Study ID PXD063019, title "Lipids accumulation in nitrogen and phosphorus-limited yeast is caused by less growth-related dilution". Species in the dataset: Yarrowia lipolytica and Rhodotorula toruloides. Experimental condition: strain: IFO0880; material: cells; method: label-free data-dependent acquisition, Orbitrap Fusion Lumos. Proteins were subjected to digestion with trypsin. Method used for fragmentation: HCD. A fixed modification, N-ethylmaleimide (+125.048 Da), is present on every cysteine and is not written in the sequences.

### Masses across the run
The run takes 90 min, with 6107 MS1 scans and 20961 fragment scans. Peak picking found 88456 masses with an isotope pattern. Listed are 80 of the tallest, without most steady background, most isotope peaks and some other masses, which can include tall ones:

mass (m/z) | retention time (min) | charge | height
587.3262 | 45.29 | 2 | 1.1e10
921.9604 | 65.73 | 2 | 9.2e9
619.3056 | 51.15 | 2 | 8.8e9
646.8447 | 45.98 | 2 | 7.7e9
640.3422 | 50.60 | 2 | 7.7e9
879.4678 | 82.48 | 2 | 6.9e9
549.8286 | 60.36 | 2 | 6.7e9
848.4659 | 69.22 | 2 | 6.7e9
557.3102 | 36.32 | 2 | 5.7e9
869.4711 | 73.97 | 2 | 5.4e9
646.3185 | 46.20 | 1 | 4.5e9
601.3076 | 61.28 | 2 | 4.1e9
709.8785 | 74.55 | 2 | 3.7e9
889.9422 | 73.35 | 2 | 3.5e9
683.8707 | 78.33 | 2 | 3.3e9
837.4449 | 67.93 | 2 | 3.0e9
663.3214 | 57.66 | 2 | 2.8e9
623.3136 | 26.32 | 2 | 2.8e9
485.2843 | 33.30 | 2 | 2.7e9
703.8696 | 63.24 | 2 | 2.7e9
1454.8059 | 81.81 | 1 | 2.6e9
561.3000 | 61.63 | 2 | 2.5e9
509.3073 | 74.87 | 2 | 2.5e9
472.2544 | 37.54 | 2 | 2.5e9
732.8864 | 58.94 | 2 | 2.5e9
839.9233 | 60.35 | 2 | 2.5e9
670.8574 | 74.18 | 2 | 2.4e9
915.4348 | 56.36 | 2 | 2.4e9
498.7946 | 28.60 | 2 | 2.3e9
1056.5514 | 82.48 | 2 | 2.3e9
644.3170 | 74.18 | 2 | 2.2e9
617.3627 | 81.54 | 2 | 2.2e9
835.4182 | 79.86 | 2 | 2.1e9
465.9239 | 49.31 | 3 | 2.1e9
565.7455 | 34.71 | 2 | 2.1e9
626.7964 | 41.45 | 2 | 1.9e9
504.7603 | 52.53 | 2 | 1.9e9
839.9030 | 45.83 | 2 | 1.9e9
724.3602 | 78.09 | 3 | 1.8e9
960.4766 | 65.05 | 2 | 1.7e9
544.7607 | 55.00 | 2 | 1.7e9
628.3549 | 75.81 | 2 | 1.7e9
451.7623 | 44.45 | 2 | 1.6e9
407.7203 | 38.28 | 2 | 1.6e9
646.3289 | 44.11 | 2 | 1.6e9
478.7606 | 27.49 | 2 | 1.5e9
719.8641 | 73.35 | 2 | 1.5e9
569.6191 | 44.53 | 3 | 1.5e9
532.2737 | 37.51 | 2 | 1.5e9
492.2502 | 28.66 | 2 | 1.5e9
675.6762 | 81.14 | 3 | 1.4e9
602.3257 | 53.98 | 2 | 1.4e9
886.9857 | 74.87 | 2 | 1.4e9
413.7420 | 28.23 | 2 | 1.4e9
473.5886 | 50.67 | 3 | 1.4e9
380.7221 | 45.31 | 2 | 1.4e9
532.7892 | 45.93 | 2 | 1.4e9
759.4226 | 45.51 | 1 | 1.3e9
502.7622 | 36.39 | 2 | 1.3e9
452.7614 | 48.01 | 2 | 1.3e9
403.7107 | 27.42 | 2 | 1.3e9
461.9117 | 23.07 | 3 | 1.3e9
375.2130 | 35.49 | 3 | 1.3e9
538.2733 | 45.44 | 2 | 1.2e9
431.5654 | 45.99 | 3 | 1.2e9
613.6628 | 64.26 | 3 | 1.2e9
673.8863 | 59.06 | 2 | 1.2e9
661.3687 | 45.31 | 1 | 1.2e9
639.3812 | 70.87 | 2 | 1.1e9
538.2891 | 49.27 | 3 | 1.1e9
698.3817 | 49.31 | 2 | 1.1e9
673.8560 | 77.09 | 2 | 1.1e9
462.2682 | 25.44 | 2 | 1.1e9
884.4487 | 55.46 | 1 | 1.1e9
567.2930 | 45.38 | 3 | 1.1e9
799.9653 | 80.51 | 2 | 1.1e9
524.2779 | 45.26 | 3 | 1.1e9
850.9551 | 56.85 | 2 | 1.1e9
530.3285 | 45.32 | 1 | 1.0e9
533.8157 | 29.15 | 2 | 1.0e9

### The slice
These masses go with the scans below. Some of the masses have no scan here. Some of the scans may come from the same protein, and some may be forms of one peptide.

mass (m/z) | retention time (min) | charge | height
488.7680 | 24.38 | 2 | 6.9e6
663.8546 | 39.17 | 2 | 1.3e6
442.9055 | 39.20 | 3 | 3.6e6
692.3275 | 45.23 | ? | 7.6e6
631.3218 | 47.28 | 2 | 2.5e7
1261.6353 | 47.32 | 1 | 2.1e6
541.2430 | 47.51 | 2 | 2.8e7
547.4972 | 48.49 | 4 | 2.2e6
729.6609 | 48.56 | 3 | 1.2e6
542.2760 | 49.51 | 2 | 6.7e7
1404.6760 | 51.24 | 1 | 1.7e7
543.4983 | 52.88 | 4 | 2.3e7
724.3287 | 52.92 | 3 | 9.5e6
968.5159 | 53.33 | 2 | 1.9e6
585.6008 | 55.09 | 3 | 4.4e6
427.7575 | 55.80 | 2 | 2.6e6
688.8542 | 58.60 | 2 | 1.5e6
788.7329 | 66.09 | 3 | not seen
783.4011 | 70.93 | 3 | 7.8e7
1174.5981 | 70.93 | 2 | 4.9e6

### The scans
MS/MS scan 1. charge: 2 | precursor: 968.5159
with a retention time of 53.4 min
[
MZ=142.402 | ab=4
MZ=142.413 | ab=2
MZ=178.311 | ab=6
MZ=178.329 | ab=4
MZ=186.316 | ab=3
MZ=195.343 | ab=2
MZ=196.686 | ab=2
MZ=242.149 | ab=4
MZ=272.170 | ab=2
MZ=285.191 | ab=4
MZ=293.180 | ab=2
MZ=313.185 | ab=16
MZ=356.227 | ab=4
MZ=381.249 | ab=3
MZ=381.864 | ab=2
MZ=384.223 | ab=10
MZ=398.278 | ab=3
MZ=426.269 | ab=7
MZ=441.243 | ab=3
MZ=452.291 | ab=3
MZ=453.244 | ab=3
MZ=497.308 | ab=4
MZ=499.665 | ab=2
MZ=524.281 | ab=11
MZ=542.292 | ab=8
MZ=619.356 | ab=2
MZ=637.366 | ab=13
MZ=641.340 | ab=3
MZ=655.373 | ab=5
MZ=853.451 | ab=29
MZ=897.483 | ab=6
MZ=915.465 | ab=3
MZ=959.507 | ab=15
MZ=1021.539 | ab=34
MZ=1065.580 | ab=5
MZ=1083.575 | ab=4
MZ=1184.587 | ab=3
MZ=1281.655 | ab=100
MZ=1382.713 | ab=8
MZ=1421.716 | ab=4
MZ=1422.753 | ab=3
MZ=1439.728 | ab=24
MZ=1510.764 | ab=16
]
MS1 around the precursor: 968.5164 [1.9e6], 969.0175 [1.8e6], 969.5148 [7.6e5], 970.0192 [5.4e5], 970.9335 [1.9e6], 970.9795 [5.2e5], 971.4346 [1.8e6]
Identified fragments: y2 +PR (272.17), y8 (853.45), y10 +PA (1021.54), y11 +Y (1184.59), y12 +P (1281.66), y12(2+) (641.34), y13 +T (1382.71), y14 +G (1439.73), y15 +A (1510.76), b3 +IGA (242.15), b4 +A (313.19), b5 +I (426.27), b6 +A (497.31), b8 +GT (655.37), b12 (1083.58), y14-H2O (1421.72), b8-H2O (637.37), b10-H2O (897.48), b12-H2O (1065.58), a4 (285.19), a5 (398.28), precursor-H2O(2+) (959.51)
Candidates, best first:
- IGAAIAGTPYPAPPASQTPR, 0.99

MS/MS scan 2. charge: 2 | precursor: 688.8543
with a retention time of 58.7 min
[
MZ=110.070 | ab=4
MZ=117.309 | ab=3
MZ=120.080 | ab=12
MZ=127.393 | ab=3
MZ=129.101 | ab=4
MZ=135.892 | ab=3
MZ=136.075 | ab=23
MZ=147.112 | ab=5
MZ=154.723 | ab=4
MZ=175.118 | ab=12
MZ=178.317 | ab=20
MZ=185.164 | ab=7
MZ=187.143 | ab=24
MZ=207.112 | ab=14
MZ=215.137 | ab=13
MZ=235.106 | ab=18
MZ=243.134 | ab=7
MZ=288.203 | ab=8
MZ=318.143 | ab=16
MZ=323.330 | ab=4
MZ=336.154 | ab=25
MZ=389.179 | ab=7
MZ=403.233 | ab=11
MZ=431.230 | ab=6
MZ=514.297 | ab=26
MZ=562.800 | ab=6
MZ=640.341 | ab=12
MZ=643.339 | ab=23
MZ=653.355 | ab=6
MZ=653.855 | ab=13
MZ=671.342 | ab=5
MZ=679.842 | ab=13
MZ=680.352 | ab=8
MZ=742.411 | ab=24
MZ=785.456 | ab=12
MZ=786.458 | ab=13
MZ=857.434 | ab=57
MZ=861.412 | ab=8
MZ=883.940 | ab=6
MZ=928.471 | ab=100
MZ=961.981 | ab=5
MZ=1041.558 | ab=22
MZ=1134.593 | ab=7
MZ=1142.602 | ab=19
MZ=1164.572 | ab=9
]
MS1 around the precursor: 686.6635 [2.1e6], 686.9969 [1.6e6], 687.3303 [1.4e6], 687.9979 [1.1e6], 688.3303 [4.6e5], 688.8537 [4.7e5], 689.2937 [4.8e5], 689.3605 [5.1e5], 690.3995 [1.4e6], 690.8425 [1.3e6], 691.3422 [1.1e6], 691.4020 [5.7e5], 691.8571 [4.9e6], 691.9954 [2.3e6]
Identified fragments: y1 +R (175.12), y2 +I (288.20), y4 +PE (514.30), y5 +E (643.34), y6 +V (742.41), y7 +D (857.43), y8 +A (928.47), y9 +I (1041.56), y10 +T (1142.60), b2 +YA (235.11), b3 +T (336.15), y10-H2O(2+) (562.80), b3-H2O (318.14), b4-H2O (431.23), a2 (207.11), int TI-CO (187.14), int TI (215.14), int EI (243.13), Imm-Y (136.08)
Candidates, best first:
- YATIADVEPEIR, 0.99

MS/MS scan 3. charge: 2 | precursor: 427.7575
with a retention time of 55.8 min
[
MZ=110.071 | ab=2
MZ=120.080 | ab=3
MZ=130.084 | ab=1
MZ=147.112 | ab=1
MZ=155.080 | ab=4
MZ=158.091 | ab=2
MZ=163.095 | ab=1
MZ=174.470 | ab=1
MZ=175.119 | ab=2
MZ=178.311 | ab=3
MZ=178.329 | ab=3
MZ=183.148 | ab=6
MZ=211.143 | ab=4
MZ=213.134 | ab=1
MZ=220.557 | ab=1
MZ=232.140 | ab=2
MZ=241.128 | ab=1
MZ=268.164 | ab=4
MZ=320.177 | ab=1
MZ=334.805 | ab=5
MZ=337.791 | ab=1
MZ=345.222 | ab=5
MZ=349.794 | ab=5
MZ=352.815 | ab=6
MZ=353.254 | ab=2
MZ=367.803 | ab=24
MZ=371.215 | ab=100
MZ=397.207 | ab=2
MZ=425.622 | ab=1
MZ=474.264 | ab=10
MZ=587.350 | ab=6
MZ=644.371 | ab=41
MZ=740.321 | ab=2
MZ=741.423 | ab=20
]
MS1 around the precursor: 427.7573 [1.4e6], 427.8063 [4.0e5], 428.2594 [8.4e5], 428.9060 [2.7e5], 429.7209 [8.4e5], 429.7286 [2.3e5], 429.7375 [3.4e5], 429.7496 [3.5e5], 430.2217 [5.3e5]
Identified fragments: y1 +R (175.12), y2 +G (232.14), y3 +L (345.22), y4 +E (474.26), y5 +L (587.35), y6 +G (644.37), y7 +P (741.42), y7(2+) (371.22), b2 +LP (211.14), b3 +G (268.16), y1-NH3 (158.09), a2 (183.15), int PG (155.08), int PGLE (397.21)
Candidates, best first:
- LPGLELGR, 0.99

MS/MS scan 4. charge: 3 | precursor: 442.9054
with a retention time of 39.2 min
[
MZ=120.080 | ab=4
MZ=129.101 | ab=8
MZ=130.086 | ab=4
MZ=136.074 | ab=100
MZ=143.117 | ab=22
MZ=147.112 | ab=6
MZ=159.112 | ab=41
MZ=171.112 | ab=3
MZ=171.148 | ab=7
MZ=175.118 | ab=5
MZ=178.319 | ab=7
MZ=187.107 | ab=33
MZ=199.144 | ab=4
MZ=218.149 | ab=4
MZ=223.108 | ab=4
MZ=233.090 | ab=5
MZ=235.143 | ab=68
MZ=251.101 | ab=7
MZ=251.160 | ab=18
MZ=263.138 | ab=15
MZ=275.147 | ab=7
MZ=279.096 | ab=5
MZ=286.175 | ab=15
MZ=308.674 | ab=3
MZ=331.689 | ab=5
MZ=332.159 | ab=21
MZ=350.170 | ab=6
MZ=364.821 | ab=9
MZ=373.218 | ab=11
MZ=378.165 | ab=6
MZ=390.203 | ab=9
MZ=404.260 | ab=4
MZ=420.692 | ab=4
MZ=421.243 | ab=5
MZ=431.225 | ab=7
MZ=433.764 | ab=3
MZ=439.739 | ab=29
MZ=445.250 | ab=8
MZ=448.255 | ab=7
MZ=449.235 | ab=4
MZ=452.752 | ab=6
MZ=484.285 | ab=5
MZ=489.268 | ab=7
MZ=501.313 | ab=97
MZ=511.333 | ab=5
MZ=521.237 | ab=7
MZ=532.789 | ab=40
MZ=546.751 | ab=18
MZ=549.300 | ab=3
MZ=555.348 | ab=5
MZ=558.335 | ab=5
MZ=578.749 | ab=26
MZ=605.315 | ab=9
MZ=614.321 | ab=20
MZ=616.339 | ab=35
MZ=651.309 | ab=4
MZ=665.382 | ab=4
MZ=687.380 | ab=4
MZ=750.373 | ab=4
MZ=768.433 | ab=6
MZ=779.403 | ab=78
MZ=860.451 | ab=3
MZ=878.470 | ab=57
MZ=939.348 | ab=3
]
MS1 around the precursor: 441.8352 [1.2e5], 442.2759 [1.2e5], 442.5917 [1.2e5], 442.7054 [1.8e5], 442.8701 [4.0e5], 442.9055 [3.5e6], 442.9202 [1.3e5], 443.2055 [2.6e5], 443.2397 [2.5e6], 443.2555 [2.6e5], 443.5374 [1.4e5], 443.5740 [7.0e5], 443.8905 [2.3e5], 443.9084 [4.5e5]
Identified fragments: y1 +K (147.11), y3 +TR (404.26), y4 +P (501.31), y4(2+) (251.16), y5 +D (616.34), y5(2+) (308.67), y6 +Y (779.40), y6(2+) (390.20), y7 +V (878.47), y7(2+) (439.74), y8(2+) +V (489.27), y9(2+) +S (532.79), y10(2+) +Y (614.32), b2 +VY (263.14), b3 +S (350.17), b4 +V (449.24), y1-H2O (129.10), y1-NH3 (130.09), y4-NH3 (484.29), y10-H2O(2+) (605.32), b3-H2O (332.16), b4-H2O (431.23), a2 (235.14), a4 (421.24), int SV-CO (159.11), int VV-CO (171.15), int SV (187.11), int VV (199.14), int YS-CO (223.11), int YS-H2O (233.09), int YS (251.10), int YD (279.10), int SVV (286.18), int VYD (378.17), Imm-Y (136.07)
Candidates, best first:
- VYSVVYDPTRK, 0.99

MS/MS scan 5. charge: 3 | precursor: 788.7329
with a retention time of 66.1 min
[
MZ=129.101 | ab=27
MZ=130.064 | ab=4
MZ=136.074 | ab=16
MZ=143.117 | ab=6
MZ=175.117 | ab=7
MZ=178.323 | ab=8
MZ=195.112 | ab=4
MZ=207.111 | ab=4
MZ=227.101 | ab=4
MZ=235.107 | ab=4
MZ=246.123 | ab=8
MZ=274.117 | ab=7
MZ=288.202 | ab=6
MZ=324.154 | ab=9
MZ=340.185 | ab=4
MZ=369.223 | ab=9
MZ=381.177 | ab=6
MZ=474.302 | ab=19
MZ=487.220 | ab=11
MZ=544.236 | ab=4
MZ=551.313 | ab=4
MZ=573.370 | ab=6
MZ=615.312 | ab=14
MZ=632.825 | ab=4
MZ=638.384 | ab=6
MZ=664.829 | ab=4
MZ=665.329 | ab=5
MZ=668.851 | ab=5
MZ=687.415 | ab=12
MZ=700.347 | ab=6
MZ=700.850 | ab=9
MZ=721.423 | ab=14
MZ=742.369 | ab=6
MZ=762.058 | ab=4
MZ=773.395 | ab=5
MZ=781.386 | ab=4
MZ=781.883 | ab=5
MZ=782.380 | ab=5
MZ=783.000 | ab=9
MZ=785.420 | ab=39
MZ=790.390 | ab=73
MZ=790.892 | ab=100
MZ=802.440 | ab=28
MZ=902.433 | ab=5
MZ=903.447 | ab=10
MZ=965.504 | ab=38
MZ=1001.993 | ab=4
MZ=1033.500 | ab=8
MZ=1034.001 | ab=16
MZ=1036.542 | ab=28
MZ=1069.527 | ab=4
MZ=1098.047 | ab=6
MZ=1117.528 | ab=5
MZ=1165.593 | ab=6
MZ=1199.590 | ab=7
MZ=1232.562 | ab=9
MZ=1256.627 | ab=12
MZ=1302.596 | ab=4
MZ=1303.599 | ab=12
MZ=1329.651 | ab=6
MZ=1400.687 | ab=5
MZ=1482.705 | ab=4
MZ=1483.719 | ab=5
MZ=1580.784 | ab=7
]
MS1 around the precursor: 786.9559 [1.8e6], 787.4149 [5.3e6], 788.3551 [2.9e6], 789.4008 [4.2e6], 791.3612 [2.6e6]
Identified fragments: y1 +R (175.12), y2 +L (288.20), y4 +SV (474.30), y5 +V (573.37), y6 +N (687.42), y7 +D (802.44), y8 +Y (965.50), y9 +A (1036.54), y10 +Y (1199.59), y11 +G (1256.63), y13 +PE (1482.71), y14(2+) +P (790.39), y18(2+) (1033.50), b6 (638.38), b7 +M[Oxidation] (785.42), b11 (1165.59), b12(2+) +Y (664.83), b13(2+) +A (700.35), b14(2+) +Y (781.88), y14-H2O(2+) (781.39), b7-CH4SO (721.42), a2 (143.12), int PP (195.11), int YA-CO (207.11), int PE (227.10), int YA (235.11), int PPE (324.15), int PEL (340.19), int PPEG (381.18), int PELM[Oxidation] (487.22), int PPEGY (544.24), Imm-Y (136.07), b12(2+) iso1 (665.33), b13(2+) iso1 (700.85), b14(2+) iso1 (782.38), y14(2+) iso1 (790.89), y18(2+) iso1 (1034.00), y13 iso1 (1483.72)
Candidates, best first:
- GIKPELM[Oxidation]PPEGYAYDNVSVLR, 0.99

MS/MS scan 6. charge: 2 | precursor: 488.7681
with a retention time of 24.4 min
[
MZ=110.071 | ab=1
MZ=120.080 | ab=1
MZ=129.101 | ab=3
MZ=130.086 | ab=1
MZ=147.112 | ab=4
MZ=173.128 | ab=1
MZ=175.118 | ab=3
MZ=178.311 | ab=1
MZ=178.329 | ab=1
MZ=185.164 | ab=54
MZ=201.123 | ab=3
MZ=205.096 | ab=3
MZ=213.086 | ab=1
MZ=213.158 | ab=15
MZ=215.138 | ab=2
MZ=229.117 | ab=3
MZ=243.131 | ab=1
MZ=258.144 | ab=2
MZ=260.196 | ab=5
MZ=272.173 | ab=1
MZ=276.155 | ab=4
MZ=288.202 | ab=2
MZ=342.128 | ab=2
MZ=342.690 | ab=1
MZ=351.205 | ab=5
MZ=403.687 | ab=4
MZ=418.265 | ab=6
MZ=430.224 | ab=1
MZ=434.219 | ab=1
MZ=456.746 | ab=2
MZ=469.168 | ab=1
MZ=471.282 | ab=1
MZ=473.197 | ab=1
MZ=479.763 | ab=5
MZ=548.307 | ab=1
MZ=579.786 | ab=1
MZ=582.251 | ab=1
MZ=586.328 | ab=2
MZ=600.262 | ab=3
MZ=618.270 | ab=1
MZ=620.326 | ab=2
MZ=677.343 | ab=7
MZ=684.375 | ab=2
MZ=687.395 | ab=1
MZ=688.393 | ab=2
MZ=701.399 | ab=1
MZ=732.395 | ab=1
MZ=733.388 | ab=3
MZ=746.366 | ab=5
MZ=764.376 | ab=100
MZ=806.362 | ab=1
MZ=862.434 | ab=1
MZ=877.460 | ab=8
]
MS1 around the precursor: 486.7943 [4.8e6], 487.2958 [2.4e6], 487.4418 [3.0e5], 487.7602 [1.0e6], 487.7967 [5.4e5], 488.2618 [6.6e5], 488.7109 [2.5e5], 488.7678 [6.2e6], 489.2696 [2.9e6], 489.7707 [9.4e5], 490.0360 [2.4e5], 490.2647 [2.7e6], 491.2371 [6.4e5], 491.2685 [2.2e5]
Identified fragments: y1 +K (147.11), y2 +L (260.20), y4 +GT (418.27), y6 +SD (620.33), y7 +G (677.34), y8 +S (764.38), y9 +I (877.46), b2 +VI (213.16), y1-H2O (129.10), y1-NH3 (130.09), y5-H2O(2+) (258.14), y8-H2O (746.37), y9-H2O(2+) (430.22), a2 (185.16), precursor-H2O(2+) (479.76), int IS-CO (173.13), int IS (201.12), int TL (215.14)
Candidates, best first:
- VISGSDGTLK, 0.99

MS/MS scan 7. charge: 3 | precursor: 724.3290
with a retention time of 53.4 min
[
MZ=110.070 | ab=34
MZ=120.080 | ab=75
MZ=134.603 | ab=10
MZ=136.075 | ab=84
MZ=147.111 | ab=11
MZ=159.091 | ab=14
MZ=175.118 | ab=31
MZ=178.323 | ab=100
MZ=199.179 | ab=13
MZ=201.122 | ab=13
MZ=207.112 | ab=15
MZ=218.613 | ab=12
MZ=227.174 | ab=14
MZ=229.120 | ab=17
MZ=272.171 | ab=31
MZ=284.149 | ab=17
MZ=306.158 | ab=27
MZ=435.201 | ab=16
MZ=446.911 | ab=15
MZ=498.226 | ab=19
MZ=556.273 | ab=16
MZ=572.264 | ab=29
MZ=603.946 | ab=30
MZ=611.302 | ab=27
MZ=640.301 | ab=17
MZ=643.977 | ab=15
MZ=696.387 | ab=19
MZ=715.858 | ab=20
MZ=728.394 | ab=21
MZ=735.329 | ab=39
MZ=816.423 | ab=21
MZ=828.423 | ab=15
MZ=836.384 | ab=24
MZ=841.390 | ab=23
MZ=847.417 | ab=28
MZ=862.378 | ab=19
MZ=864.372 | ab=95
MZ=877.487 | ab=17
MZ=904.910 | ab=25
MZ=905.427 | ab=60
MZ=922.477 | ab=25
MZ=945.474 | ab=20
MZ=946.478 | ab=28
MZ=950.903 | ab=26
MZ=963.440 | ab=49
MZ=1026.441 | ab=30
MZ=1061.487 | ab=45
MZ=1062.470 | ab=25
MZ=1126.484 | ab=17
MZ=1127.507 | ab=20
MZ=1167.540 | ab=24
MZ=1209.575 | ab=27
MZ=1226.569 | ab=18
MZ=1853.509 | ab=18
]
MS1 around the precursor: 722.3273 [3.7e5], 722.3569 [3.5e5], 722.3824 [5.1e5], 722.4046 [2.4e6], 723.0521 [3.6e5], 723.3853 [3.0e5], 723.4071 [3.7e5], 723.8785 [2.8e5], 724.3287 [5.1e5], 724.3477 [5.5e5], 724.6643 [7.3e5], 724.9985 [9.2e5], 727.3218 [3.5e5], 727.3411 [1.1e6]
Identified fragments: y1 +R (175.12), y2 +M (306.16), y3 +E (435.20), y4 +H (572.26), y5 +Y (735.33), y6 +E (864.37), y7 +V (963.44), y9 +GF (1167.54), y14(2+) (836.38), y15(2+) +H (904.91), b8 (841.39), b10 +YG (1061.49), a2 (207.11), int VE (229.12), Imm-H (110.07), Imm-F (120.08), Imm-Y (136.08)
Candidates, best first:
- SFQHGGINYGFVEYHEMR, 0.99

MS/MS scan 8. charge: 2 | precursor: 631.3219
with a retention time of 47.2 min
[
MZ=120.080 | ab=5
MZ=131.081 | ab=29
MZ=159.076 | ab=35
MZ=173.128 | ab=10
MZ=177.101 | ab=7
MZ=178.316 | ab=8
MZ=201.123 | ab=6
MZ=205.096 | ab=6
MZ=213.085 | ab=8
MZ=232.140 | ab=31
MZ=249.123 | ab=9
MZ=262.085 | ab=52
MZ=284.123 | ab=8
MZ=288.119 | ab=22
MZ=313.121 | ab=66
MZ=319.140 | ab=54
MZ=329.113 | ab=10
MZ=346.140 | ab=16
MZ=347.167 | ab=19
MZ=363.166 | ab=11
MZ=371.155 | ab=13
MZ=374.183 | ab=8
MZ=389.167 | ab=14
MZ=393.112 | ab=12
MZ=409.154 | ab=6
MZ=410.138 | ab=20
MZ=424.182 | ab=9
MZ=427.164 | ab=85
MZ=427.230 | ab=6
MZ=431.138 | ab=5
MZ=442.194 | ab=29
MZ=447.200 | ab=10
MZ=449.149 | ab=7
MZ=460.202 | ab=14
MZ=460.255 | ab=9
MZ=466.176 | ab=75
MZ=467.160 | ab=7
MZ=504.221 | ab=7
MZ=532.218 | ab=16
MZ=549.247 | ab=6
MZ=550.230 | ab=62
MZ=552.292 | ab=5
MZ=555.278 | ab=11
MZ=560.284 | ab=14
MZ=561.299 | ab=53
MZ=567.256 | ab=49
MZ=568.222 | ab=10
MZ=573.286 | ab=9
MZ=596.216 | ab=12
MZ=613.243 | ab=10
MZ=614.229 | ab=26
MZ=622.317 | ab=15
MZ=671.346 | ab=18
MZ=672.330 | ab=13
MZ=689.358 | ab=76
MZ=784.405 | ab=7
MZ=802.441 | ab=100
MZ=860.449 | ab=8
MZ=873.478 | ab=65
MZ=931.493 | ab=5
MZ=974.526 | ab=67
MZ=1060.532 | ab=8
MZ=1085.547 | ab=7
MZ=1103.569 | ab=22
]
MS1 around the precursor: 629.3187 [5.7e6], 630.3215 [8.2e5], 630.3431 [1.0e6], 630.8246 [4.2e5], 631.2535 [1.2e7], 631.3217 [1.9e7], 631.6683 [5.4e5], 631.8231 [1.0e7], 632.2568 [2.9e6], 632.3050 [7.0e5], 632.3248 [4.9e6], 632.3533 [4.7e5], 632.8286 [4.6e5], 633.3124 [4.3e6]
Identified fragments: y2 +GR (232.14), y3 +N[Deamidated] (347.17), y4 +L (460.26), y5 +T (561.30), y6 +Q (689.36), y7 +L (802.44), y8 +A (873.48), y9 +T (974.53), y10 +E (1103.57), y10(2+) (552.29), b2 +SA (159.08), b3 +E (288.12), b4 +T (389.17), b5 +A (460.20), b6 +L (573.29), y6-H2O (671.35), y6-NH3 (672.33), b4-H2O (371.16), b5-H2O (442.19), b6-H2O (555.28), a2 (131.08), precursor-H2O(2+) (622.32)
Candidates, best first:
- SAETALQTLN[Deamidated]GR, 0.99

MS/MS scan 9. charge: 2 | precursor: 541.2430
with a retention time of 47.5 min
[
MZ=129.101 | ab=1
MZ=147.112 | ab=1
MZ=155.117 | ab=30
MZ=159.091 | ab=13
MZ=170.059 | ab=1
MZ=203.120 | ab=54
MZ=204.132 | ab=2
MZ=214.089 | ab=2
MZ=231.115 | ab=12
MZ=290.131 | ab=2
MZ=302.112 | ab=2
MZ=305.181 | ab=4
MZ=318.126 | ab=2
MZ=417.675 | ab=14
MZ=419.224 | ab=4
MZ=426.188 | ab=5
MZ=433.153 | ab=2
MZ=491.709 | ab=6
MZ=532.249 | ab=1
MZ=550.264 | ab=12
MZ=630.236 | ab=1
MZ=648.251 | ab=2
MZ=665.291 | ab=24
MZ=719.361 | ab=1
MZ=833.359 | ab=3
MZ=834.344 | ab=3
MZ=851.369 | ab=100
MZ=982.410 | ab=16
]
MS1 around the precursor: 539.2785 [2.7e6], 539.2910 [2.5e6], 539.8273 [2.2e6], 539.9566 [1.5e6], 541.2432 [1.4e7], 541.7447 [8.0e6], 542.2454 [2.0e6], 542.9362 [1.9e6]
Identified fragments: y1 +K (147.11), y2 +G (204.13), y3 +T (305.18), y4 +N (419.22), y5 +M (550.26), y6 +D (665.29), y7 +W (851.37), y7(2+) (426.19), y8 +M (982.41), y8(2+) (491.71), b2 +VM (231.12), y1-H2O (129.10), y7-H2O (833.36), y7-NH3 (834.34), y7-NH3(2+) (417.68), a2 (203.12), int MW-CO (290.13), int WD (302.11), int MW (318.13), int MWD (433.15), Imm-W (159.09)
Candidates, best first:
- VMWDMNTGK, 0.99

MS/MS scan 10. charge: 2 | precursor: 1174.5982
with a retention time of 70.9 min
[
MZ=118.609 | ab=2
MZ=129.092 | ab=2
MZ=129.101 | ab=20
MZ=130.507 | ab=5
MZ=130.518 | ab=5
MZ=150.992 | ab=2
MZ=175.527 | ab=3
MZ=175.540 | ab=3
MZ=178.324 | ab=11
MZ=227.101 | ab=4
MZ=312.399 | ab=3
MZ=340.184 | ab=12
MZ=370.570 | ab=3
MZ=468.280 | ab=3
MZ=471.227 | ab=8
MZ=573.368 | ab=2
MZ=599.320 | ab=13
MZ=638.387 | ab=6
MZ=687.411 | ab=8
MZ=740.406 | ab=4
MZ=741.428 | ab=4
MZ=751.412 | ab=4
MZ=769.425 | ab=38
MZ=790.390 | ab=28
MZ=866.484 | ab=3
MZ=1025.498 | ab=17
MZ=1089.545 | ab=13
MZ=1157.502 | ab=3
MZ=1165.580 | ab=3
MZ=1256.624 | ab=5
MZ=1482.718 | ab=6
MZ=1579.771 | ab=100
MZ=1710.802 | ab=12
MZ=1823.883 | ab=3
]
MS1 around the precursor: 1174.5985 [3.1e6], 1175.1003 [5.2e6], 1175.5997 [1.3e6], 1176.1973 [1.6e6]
Compared with scan 5, the neutral mass is about 16.00 Da lighter. The peaks in common include that scan's b6, y5, y6, y11, y13 and y14(2+). Moved by the same mass, divided by the ion's charge: scan 5's b7 to 769.43, y18(2+) to 1025.50.
Identified fragments: y5 (573.37), y6 +N (687.41), y11 (1256.62), y13 +PE (1482.72), y14 +P (1579.77), y14(2+) (790.39), y15 +M (1710.80), y16 +L (1823.88), y18(2+) +PE (1025.50), y19(2+) +K (1089.55), b6 (638.39), b7 +M (769.43), b8 +P (866.48), b7-H2O (751.41), a7 (741.43), precursor-H2O(2+) (1165.58), int PE (227.10), int PEL (340.18), int IKPE (468.28), int PELM (471.23)
Candidates, best first:
- GIKPELMPPEGYAYDNVSVLR, 0.90

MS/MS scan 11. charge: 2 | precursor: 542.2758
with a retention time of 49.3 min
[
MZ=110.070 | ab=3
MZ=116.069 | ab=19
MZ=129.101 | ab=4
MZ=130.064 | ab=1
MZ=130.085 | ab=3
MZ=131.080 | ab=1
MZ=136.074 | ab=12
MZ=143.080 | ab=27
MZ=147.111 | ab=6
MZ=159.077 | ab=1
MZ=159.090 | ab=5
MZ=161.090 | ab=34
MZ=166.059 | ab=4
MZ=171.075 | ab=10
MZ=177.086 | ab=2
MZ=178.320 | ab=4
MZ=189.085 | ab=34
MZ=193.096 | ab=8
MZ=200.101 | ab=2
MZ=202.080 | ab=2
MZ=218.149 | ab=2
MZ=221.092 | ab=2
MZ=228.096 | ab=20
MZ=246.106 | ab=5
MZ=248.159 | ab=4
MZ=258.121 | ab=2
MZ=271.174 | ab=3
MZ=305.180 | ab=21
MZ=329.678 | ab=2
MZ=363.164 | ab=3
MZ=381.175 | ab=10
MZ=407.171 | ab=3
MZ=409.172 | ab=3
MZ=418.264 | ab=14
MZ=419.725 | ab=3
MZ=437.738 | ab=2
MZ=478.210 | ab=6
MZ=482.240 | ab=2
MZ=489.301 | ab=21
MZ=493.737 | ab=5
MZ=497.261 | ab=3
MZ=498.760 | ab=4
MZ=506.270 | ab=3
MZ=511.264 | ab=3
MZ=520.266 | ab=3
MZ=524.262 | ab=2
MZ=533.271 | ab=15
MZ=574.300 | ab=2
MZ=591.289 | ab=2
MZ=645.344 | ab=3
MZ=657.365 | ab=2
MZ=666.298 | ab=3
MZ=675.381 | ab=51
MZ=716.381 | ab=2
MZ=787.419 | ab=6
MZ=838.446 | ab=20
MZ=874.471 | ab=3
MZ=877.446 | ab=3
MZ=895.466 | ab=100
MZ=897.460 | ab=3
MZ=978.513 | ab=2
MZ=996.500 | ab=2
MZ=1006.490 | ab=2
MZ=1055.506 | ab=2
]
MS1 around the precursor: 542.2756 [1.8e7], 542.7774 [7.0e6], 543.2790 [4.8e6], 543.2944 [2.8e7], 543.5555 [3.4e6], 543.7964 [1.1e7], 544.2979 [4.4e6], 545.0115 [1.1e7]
Identified fragments: no assignments
Candidates, best first: no peptide assigned

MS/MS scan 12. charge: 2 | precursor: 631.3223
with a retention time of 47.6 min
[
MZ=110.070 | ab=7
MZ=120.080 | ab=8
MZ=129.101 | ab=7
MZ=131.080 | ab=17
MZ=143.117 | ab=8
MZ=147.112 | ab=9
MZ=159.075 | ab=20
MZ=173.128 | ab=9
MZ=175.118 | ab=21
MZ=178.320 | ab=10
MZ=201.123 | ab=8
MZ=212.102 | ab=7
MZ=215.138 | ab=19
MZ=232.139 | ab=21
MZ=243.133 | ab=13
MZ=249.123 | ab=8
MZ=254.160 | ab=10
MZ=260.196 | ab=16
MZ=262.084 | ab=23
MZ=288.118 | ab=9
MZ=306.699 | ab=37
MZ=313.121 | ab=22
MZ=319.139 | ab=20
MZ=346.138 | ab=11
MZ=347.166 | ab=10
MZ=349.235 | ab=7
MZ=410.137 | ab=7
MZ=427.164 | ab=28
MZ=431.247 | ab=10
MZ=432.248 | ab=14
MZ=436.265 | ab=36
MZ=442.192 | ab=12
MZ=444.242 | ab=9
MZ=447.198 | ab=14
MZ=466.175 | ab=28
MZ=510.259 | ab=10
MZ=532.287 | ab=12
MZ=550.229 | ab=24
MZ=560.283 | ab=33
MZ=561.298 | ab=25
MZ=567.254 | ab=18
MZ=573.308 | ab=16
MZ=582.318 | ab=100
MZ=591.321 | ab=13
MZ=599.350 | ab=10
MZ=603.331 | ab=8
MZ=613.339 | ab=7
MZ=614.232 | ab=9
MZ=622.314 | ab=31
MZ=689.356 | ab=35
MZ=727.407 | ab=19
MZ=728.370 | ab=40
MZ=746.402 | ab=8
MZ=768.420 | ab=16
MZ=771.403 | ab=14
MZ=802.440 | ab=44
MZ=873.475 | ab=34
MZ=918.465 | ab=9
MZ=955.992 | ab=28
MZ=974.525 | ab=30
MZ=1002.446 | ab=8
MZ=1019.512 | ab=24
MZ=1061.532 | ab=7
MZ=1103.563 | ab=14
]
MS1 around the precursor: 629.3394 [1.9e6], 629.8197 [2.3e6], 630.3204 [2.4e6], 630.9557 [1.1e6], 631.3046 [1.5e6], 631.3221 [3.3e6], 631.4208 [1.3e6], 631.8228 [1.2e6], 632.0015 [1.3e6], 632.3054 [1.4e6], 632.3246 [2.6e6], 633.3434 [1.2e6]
The same precursor as scan 8 and at about the same time. Shared peaks include scan 8's y2, y3, y5, y6, y7, y8, y9 and y10.
Identified fragments: y1 +R (175.12), y2 +G (232.14), y3 +N[Deamidated] (347.17), y5 +TL (561.30), y6 +Q (689.36), y7 +L (802.44), y8 +A (873.48), y9 +T (974.53), y10 +E (1103.56), b2 +SA (159.08), b3 +E (288.12), b5-H2O (442.19), a2 (131.08), precursor-H2O(2+) (622.31)
Candidates, best first:
- SAETALQTLN[Deamidated]GR, 0.99

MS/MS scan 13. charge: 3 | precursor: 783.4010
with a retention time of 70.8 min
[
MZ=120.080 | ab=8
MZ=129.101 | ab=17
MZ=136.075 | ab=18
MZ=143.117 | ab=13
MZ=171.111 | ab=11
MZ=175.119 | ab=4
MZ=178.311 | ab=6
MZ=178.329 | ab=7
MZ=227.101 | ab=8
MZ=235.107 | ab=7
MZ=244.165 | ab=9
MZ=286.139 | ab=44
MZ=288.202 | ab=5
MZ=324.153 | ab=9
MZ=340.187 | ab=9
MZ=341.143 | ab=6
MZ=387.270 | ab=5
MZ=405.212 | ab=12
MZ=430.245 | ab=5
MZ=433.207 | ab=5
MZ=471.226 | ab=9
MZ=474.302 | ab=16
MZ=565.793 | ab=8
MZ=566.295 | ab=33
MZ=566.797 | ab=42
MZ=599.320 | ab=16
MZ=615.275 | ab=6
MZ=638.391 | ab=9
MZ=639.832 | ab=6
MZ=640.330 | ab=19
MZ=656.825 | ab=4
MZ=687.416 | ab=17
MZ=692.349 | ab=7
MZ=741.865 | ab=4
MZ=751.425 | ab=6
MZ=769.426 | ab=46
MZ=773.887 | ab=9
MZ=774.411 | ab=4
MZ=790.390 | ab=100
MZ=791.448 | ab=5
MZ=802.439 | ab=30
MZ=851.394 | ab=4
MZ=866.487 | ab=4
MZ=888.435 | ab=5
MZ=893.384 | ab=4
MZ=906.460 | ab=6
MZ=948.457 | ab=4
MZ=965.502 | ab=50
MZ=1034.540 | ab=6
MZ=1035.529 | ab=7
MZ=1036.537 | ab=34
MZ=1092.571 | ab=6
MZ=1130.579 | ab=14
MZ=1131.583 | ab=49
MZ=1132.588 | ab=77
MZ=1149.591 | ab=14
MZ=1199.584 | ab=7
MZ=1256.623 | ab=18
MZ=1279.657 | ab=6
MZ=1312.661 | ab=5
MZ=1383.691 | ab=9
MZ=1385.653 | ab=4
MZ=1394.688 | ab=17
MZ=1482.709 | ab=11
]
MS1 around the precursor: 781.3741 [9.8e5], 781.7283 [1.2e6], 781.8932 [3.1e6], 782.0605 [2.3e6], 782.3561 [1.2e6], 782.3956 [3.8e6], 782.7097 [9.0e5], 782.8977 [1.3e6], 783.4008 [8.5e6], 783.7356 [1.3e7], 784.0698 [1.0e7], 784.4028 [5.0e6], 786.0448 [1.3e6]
The same neutral mass as scan 10, in a different charge state and at about the same time. The peaks in common include that scan's b6, b7, b8, y6, y11, y13 and y14(2+).
Identified fragments: y1 +R (175.12), y2 +L (288.20), y3 +V (387.27), y4 +S (474.30), y6 +NV (687.42), y7 +D (802.44), y8 +Y (965.50), y9 +A (1036.54), y10 +Y (1199.58), y11 +G (1256.62), y12 +E (1385.65), y13 +P (1482.71), y13(2+) (741.87), y14(2+) +P (790.39), b2 +GI (171.11), b6 (638.39), b7 +M (769.43), b8 +P (866.49), b10 +PE (1092.57), b11 +G (1149.59), b12 +Y (1312.66), b12(2+) (656.83), b13 +A (1383.69), b13(2+) (692.35), b14(2+) +Y (773.89), b7-H2O (751.43), b11-H2O (1131.58), b11-H2O(2+) (566.30), a2 (143.12), int PE (227.10), int YA (235.11), int PPE (324.15), int PEL (340.19), int PELM (471.23), int PPEGYA (615.28), Imm-Y (136.08), b11-H2O(2+) iso1 (566.80)
Candidates, best first:
- GIKPELMPPEGYAYDNVSVLR, 0.99

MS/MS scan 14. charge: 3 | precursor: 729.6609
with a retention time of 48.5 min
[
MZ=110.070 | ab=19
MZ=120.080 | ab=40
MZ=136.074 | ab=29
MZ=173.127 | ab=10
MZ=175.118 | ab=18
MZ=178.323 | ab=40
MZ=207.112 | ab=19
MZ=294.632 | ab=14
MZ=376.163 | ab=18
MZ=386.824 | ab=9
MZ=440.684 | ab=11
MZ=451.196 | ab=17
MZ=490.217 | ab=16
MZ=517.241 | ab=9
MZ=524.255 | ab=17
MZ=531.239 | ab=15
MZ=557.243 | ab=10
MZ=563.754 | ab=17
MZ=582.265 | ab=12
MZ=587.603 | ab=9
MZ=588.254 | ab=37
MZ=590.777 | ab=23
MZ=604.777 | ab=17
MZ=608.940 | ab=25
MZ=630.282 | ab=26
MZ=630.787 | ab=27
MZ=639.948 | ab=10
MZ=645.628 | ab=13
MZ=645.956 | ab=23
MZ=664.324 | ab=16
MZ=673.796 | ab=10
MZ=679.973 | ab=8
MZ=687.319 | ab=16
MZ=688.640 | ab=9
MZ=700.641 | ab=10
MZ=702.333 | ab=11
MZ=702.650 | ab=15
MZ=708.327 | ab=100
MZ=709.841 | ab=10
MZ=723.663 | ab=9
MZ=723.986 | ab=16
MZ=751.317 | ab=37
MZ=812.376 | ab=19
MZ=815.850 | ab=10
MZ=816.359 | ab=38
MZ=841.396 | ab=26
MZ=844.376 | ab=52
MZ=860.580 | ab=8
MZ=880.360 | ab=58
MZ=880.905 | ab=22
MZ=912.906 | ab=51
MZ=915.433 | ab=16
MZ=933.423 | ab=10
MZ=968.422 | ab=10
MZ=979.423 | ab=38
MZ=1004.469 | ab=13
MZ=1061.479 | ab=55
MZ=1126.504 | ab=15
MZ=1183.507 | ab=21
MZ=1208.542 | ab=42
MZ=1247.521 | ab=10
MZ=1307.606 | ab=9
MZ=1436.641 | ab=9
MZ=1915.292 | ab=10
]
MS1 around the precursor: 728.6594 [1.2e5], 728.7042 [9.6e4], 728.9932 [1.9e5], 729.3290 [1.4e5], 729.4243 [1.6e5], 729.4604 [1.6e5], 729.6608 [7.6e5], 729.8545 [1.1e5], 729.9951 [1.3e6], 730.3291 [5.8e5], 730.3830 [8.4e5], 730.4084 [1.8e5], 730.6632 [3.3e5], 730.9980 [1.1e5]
Against scan 7, this peptide measures about 16.00 Da heavier. The peaks in common include scan 7's b8, b10 and y1. Shifted by that mass: scan 7's y3 to 451.20, y4 to 588.25, y5 to 751.32, y6 to 880.36, y7 to 979.42.
Identified fragments: y1 +R (175.12), y3 +EM[Oxidation] (451.20), y4 +H (588.25), y4(2+) (294.63), y5 +Y (751.32), y5(2+) (376.16), y6 +E (880.36), y6(2+) (440.68), y7 +V (979.42), y7(2+) (490.22), y8 +F (1126.50), y8(2+) (563.75), y9 +G (1183.51), y10(2+) +Y (673.80), y14(2+) (844.38), y15(2+) +H (912.91), y15(3+) (608.94), b5 (557.24), b8 +GIN (841.40), b9 +Y (1004.47), b10 +G (1061.48), b10(2+) (531.24), b11 +F (1208.54), b11(2+) (604.78), b12 +V (1307.61), b13 +E (1436.64), b16(2+) +YHE (933.42), y4-CH4SO (524.26), y5-CH4SO (687.32), y6-CH4SO (816.36), y7-CH4SO (915.43), y14-CH4SO(2+) (812.38), y15-CH4SO(2+) (880.91), y16-NH3(2+) (968.42), b13-H2O(2+) (709.84), a2 (207.11), precursor-CH4SO(3+) (708.33), precursor-H2O(3+) (723.66), precursor-NH3(3+) (723.99), Imm-H (110.07), Imm-F (120.08), Imm-Y (136.07)
Candidates, best first:
- SFQHGGINYGFVEYHEM[Oxidation]R, 0.99

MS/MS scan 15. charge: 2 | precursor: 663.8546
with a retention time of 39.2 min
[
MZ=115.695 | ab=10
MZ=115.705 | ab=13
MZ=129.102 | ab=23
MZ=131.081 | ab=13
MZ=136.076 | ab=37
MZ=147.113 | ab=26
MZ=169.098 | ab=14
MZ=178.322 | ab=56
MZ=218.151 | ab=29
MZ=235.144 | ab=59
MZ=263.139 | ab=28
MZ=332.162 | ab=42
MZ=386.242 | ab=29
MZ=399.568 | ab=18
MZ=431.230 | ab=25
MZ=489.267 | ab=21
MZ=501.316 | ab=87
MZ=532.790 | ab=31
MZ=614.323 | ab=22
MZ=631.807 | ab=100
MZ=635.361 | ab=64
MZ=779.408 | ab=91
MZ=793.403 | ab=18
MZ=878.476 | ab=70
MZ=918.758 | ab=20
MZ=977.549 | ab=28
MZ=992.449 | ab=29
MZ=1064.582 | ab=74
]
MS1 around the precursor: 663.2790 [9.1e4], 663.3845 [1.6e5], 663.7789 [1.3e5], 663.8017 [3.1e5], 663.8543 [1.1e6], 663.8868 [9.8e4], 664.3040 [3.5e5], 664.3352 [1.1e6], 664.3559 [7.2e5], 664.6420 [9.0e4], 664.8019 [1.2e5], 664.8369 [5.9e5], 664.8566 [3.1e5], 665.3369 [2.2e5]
The same neutral mass as scan 4, at another charge and at about the same time. Shared peaks include that scan's b2, y1, y4, y6, y7, y9(2+) and y10(2+).
Identified fragments: y1 +K (147.11), y4 +PTR (501.32), y6 +YD (779.41), y7 +V (878.48), y8 +V (977.55), y9 +S (1064.58), y9(2+) (532.79), y10(2+) +Y (614.32), b2 +VY (263.14), y1-H2O (129.10), b3-H2O (332.16), b4-H2O (431.23), a2 (235.14), Imm-Y (136.08)
Candidates, best first:
- VYSVVYDPTRK, 0.99

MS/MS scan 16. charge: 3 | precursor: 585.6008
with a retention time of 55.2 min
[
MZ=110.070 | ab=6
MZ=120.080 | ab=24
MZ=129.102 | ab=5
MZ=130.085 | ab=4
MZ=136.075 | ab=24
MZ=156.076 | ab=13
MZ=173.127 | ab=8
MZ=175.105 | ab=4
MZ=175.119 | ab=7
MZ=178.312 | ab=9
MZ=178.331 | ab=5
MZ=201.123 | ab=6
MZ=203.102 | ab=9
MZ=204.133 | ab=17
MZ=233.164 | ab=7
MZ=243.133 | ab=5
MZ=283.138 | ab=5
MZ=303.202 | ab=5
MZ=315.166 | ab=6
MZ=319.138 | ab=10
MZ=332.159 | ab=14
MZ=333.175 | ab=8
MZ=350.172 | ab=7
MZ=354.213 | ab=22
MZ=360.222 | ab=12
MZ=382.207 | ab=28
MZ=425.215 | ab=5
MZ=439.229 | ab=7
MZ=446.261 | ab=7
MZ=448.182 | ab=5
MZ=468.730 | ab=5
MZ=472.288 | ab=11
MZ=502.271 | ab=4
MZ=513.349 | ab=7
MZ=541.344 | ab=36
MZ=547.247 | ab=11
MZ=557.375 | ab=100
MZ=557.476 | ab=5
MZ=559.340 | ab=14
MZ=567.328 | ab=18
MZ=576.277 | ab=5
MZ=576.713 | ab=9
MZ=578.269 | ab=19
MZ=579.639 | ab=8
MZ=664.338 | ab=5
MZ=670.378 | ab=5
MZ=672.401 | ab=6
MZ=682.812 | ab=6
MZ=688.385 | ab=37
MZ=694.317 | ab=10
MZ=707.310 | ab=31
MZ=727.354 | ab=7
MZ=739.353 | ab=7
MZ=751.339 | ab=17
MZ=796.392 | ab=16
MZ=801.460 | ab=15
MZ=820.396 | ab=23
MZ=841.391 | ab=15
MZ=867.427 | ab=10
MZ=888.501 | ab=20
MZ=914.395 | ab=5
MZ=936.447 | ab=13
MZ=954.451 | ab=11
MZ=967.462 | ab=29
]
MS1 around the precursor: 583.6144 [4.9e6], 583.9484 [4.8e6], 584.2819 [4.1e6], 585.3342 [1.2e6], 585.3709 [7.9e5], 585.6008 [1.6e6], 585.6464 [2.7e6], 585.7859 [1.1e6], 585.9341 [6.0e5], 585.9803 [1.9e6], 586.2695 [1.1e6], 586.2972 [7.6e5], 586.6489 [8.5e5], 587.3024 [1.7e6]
Against scan 7, the neutral mass is about 416.18 Da lighter. The peaks in common include that scan's b8. Moved by the same mass: scan 7's y4 to 156.08 (y1 here), y5 to 319.14 (y2 here), y6 to 448.18 (y3 here), y7 to 547.25 (y4 here), y9 to 751.34 (y6 here).
Identified fragments: y1 +H (156.08), y2 +Y (319.14), y3 +E (448.18), y4 +V (547.25), y5 +F (694.32), y6 +G (751.34), y7 +Y (914.40), b7 (727.35), b8 +N (841.39), Imm-H (110.07), Imm-F (120.08), Imm-Y (136.08)
Candidates, best first:
- SFQHGGINYGFVEYH, 0.99

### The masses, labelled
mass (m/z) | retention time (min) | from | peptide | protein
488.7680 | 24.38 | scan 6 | VISGSDGTLK | BY PROTMAP: gi|647401527|emb|CDR47830.1| RHTO0S15e02520g1_1 [Rhodosporidium toruloides] (A0A0K3CEP0)
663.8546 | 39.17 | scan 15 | VYSVVYDPTRK | BY PROTMAP: gi|647401527|emb|CDR47830.1| RHTO0S15e02520g1_1 [Rhodosporidium toruloides] (A0A0K3CEP0)
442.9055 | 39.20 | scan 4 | VYSVVYDPTRK | BY PROTMAP: gi|647401527|emb|CDR47830.1| RHTO0S15e02520g1_1 [Rhodosporidium toruloides] (A0A0K3CEP0)
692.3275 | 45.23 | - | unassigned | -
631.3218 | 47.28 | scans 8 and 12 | SAETALQTLN[Deamidated]GR | Polyadenylate-binding protein (A0A511KJB6)
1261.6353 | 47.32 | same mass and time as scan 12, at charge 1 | SAETALQTLN[Deamidated]GR | Polyadenylate-binding protein (A0A511KJB6)
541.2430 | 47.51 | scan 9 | VMWDMNTGK | Polyadenylate-binding protein (A0A511KJB6)
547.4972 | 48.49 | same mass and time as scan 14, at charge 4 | SFQHGGINYGFVEYHEM[Oxidation]R | Polyadenylate-binding protein (A0A511KJB6)
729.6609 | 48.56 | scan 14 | SFQHGGINYGFVEYHEM[Oxidation]R | Polyadenylate-binding protein (A0A511KJB6)
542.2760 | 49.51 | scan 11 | unassigned | -
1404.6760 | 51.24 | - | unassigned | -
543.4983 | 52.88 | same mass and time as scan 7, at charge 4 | SFQHGGINYGFVEYHEMR | Polyadenylate-binding protein (A0A511KJB6)
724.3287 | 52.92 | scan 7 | SFQHGGINYGFVEYHEMR | Polyadenylate-binding protein (A0A511KJB6)
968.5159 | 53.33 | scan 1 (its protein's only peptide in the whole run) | IGAAIAGTPYPAPPASQTPR | FGENESH: predicted gene_5.471 protein (A0A0K3CEW5) (rests on one peptide)
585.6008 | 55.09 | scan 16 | SFQHGGINYGFVEYH | Polyadenylate-binding protein (A0A511KJB6)
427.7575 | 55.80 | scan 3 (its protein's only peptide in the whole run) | LPGLELGR | RHTO0S14e04522g1_1 (A0A061BKH5) (rests on one peptide)
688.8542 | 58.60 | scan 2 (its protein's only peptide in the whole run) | YATIADVEPEIR | FGENESH: predicted gene_7.9 protein (A0A0K3CFM0) (rests on one peptide)
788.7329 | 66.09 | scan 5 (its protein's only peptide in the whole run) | GIKPELM[Oxidation]PPEGYAYDNVSVLR | tRNA (guanine-N(7)-)-methyltransferase (A0A0K3CLJ5) (rests on one peptide)
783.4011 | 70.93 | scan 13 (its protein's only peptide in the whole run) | GIKPELMPPEGYAYDNVSVLR | tRNA (guanine-N(7)-)-methyltransferase (A0A0K3CLJ5) (rests on one peptide)
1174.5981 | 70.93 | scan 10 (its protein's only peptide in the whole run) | GIKPELMPPEGYAYDNVSVLR | tRNA (guanine-N(7)-)-methyltransferase (A0A0K3CLJ5) (rests on one peptide)

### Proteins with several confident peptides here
- Scans 4, 6 and 15: 2 peptides of BY PROTMAP: gi|647401527|emb|CDR47830.1| RHTO0S15e02520g1_1 [Rhodosporidium toruloides] (FGENESH: predicted gene_7.430, A0A0K3CEP0). These scans cover residues 812-822 and 904-913 of its 1125 residues.
- Scans 7, 8, 9, 12, 14 and 16: 4 peptides of Polyadenylate-binding protein (Rt10032_c11g4477, A0A511KJB6). These scans cover residues 64-93 and 151-159 of its 406 residues.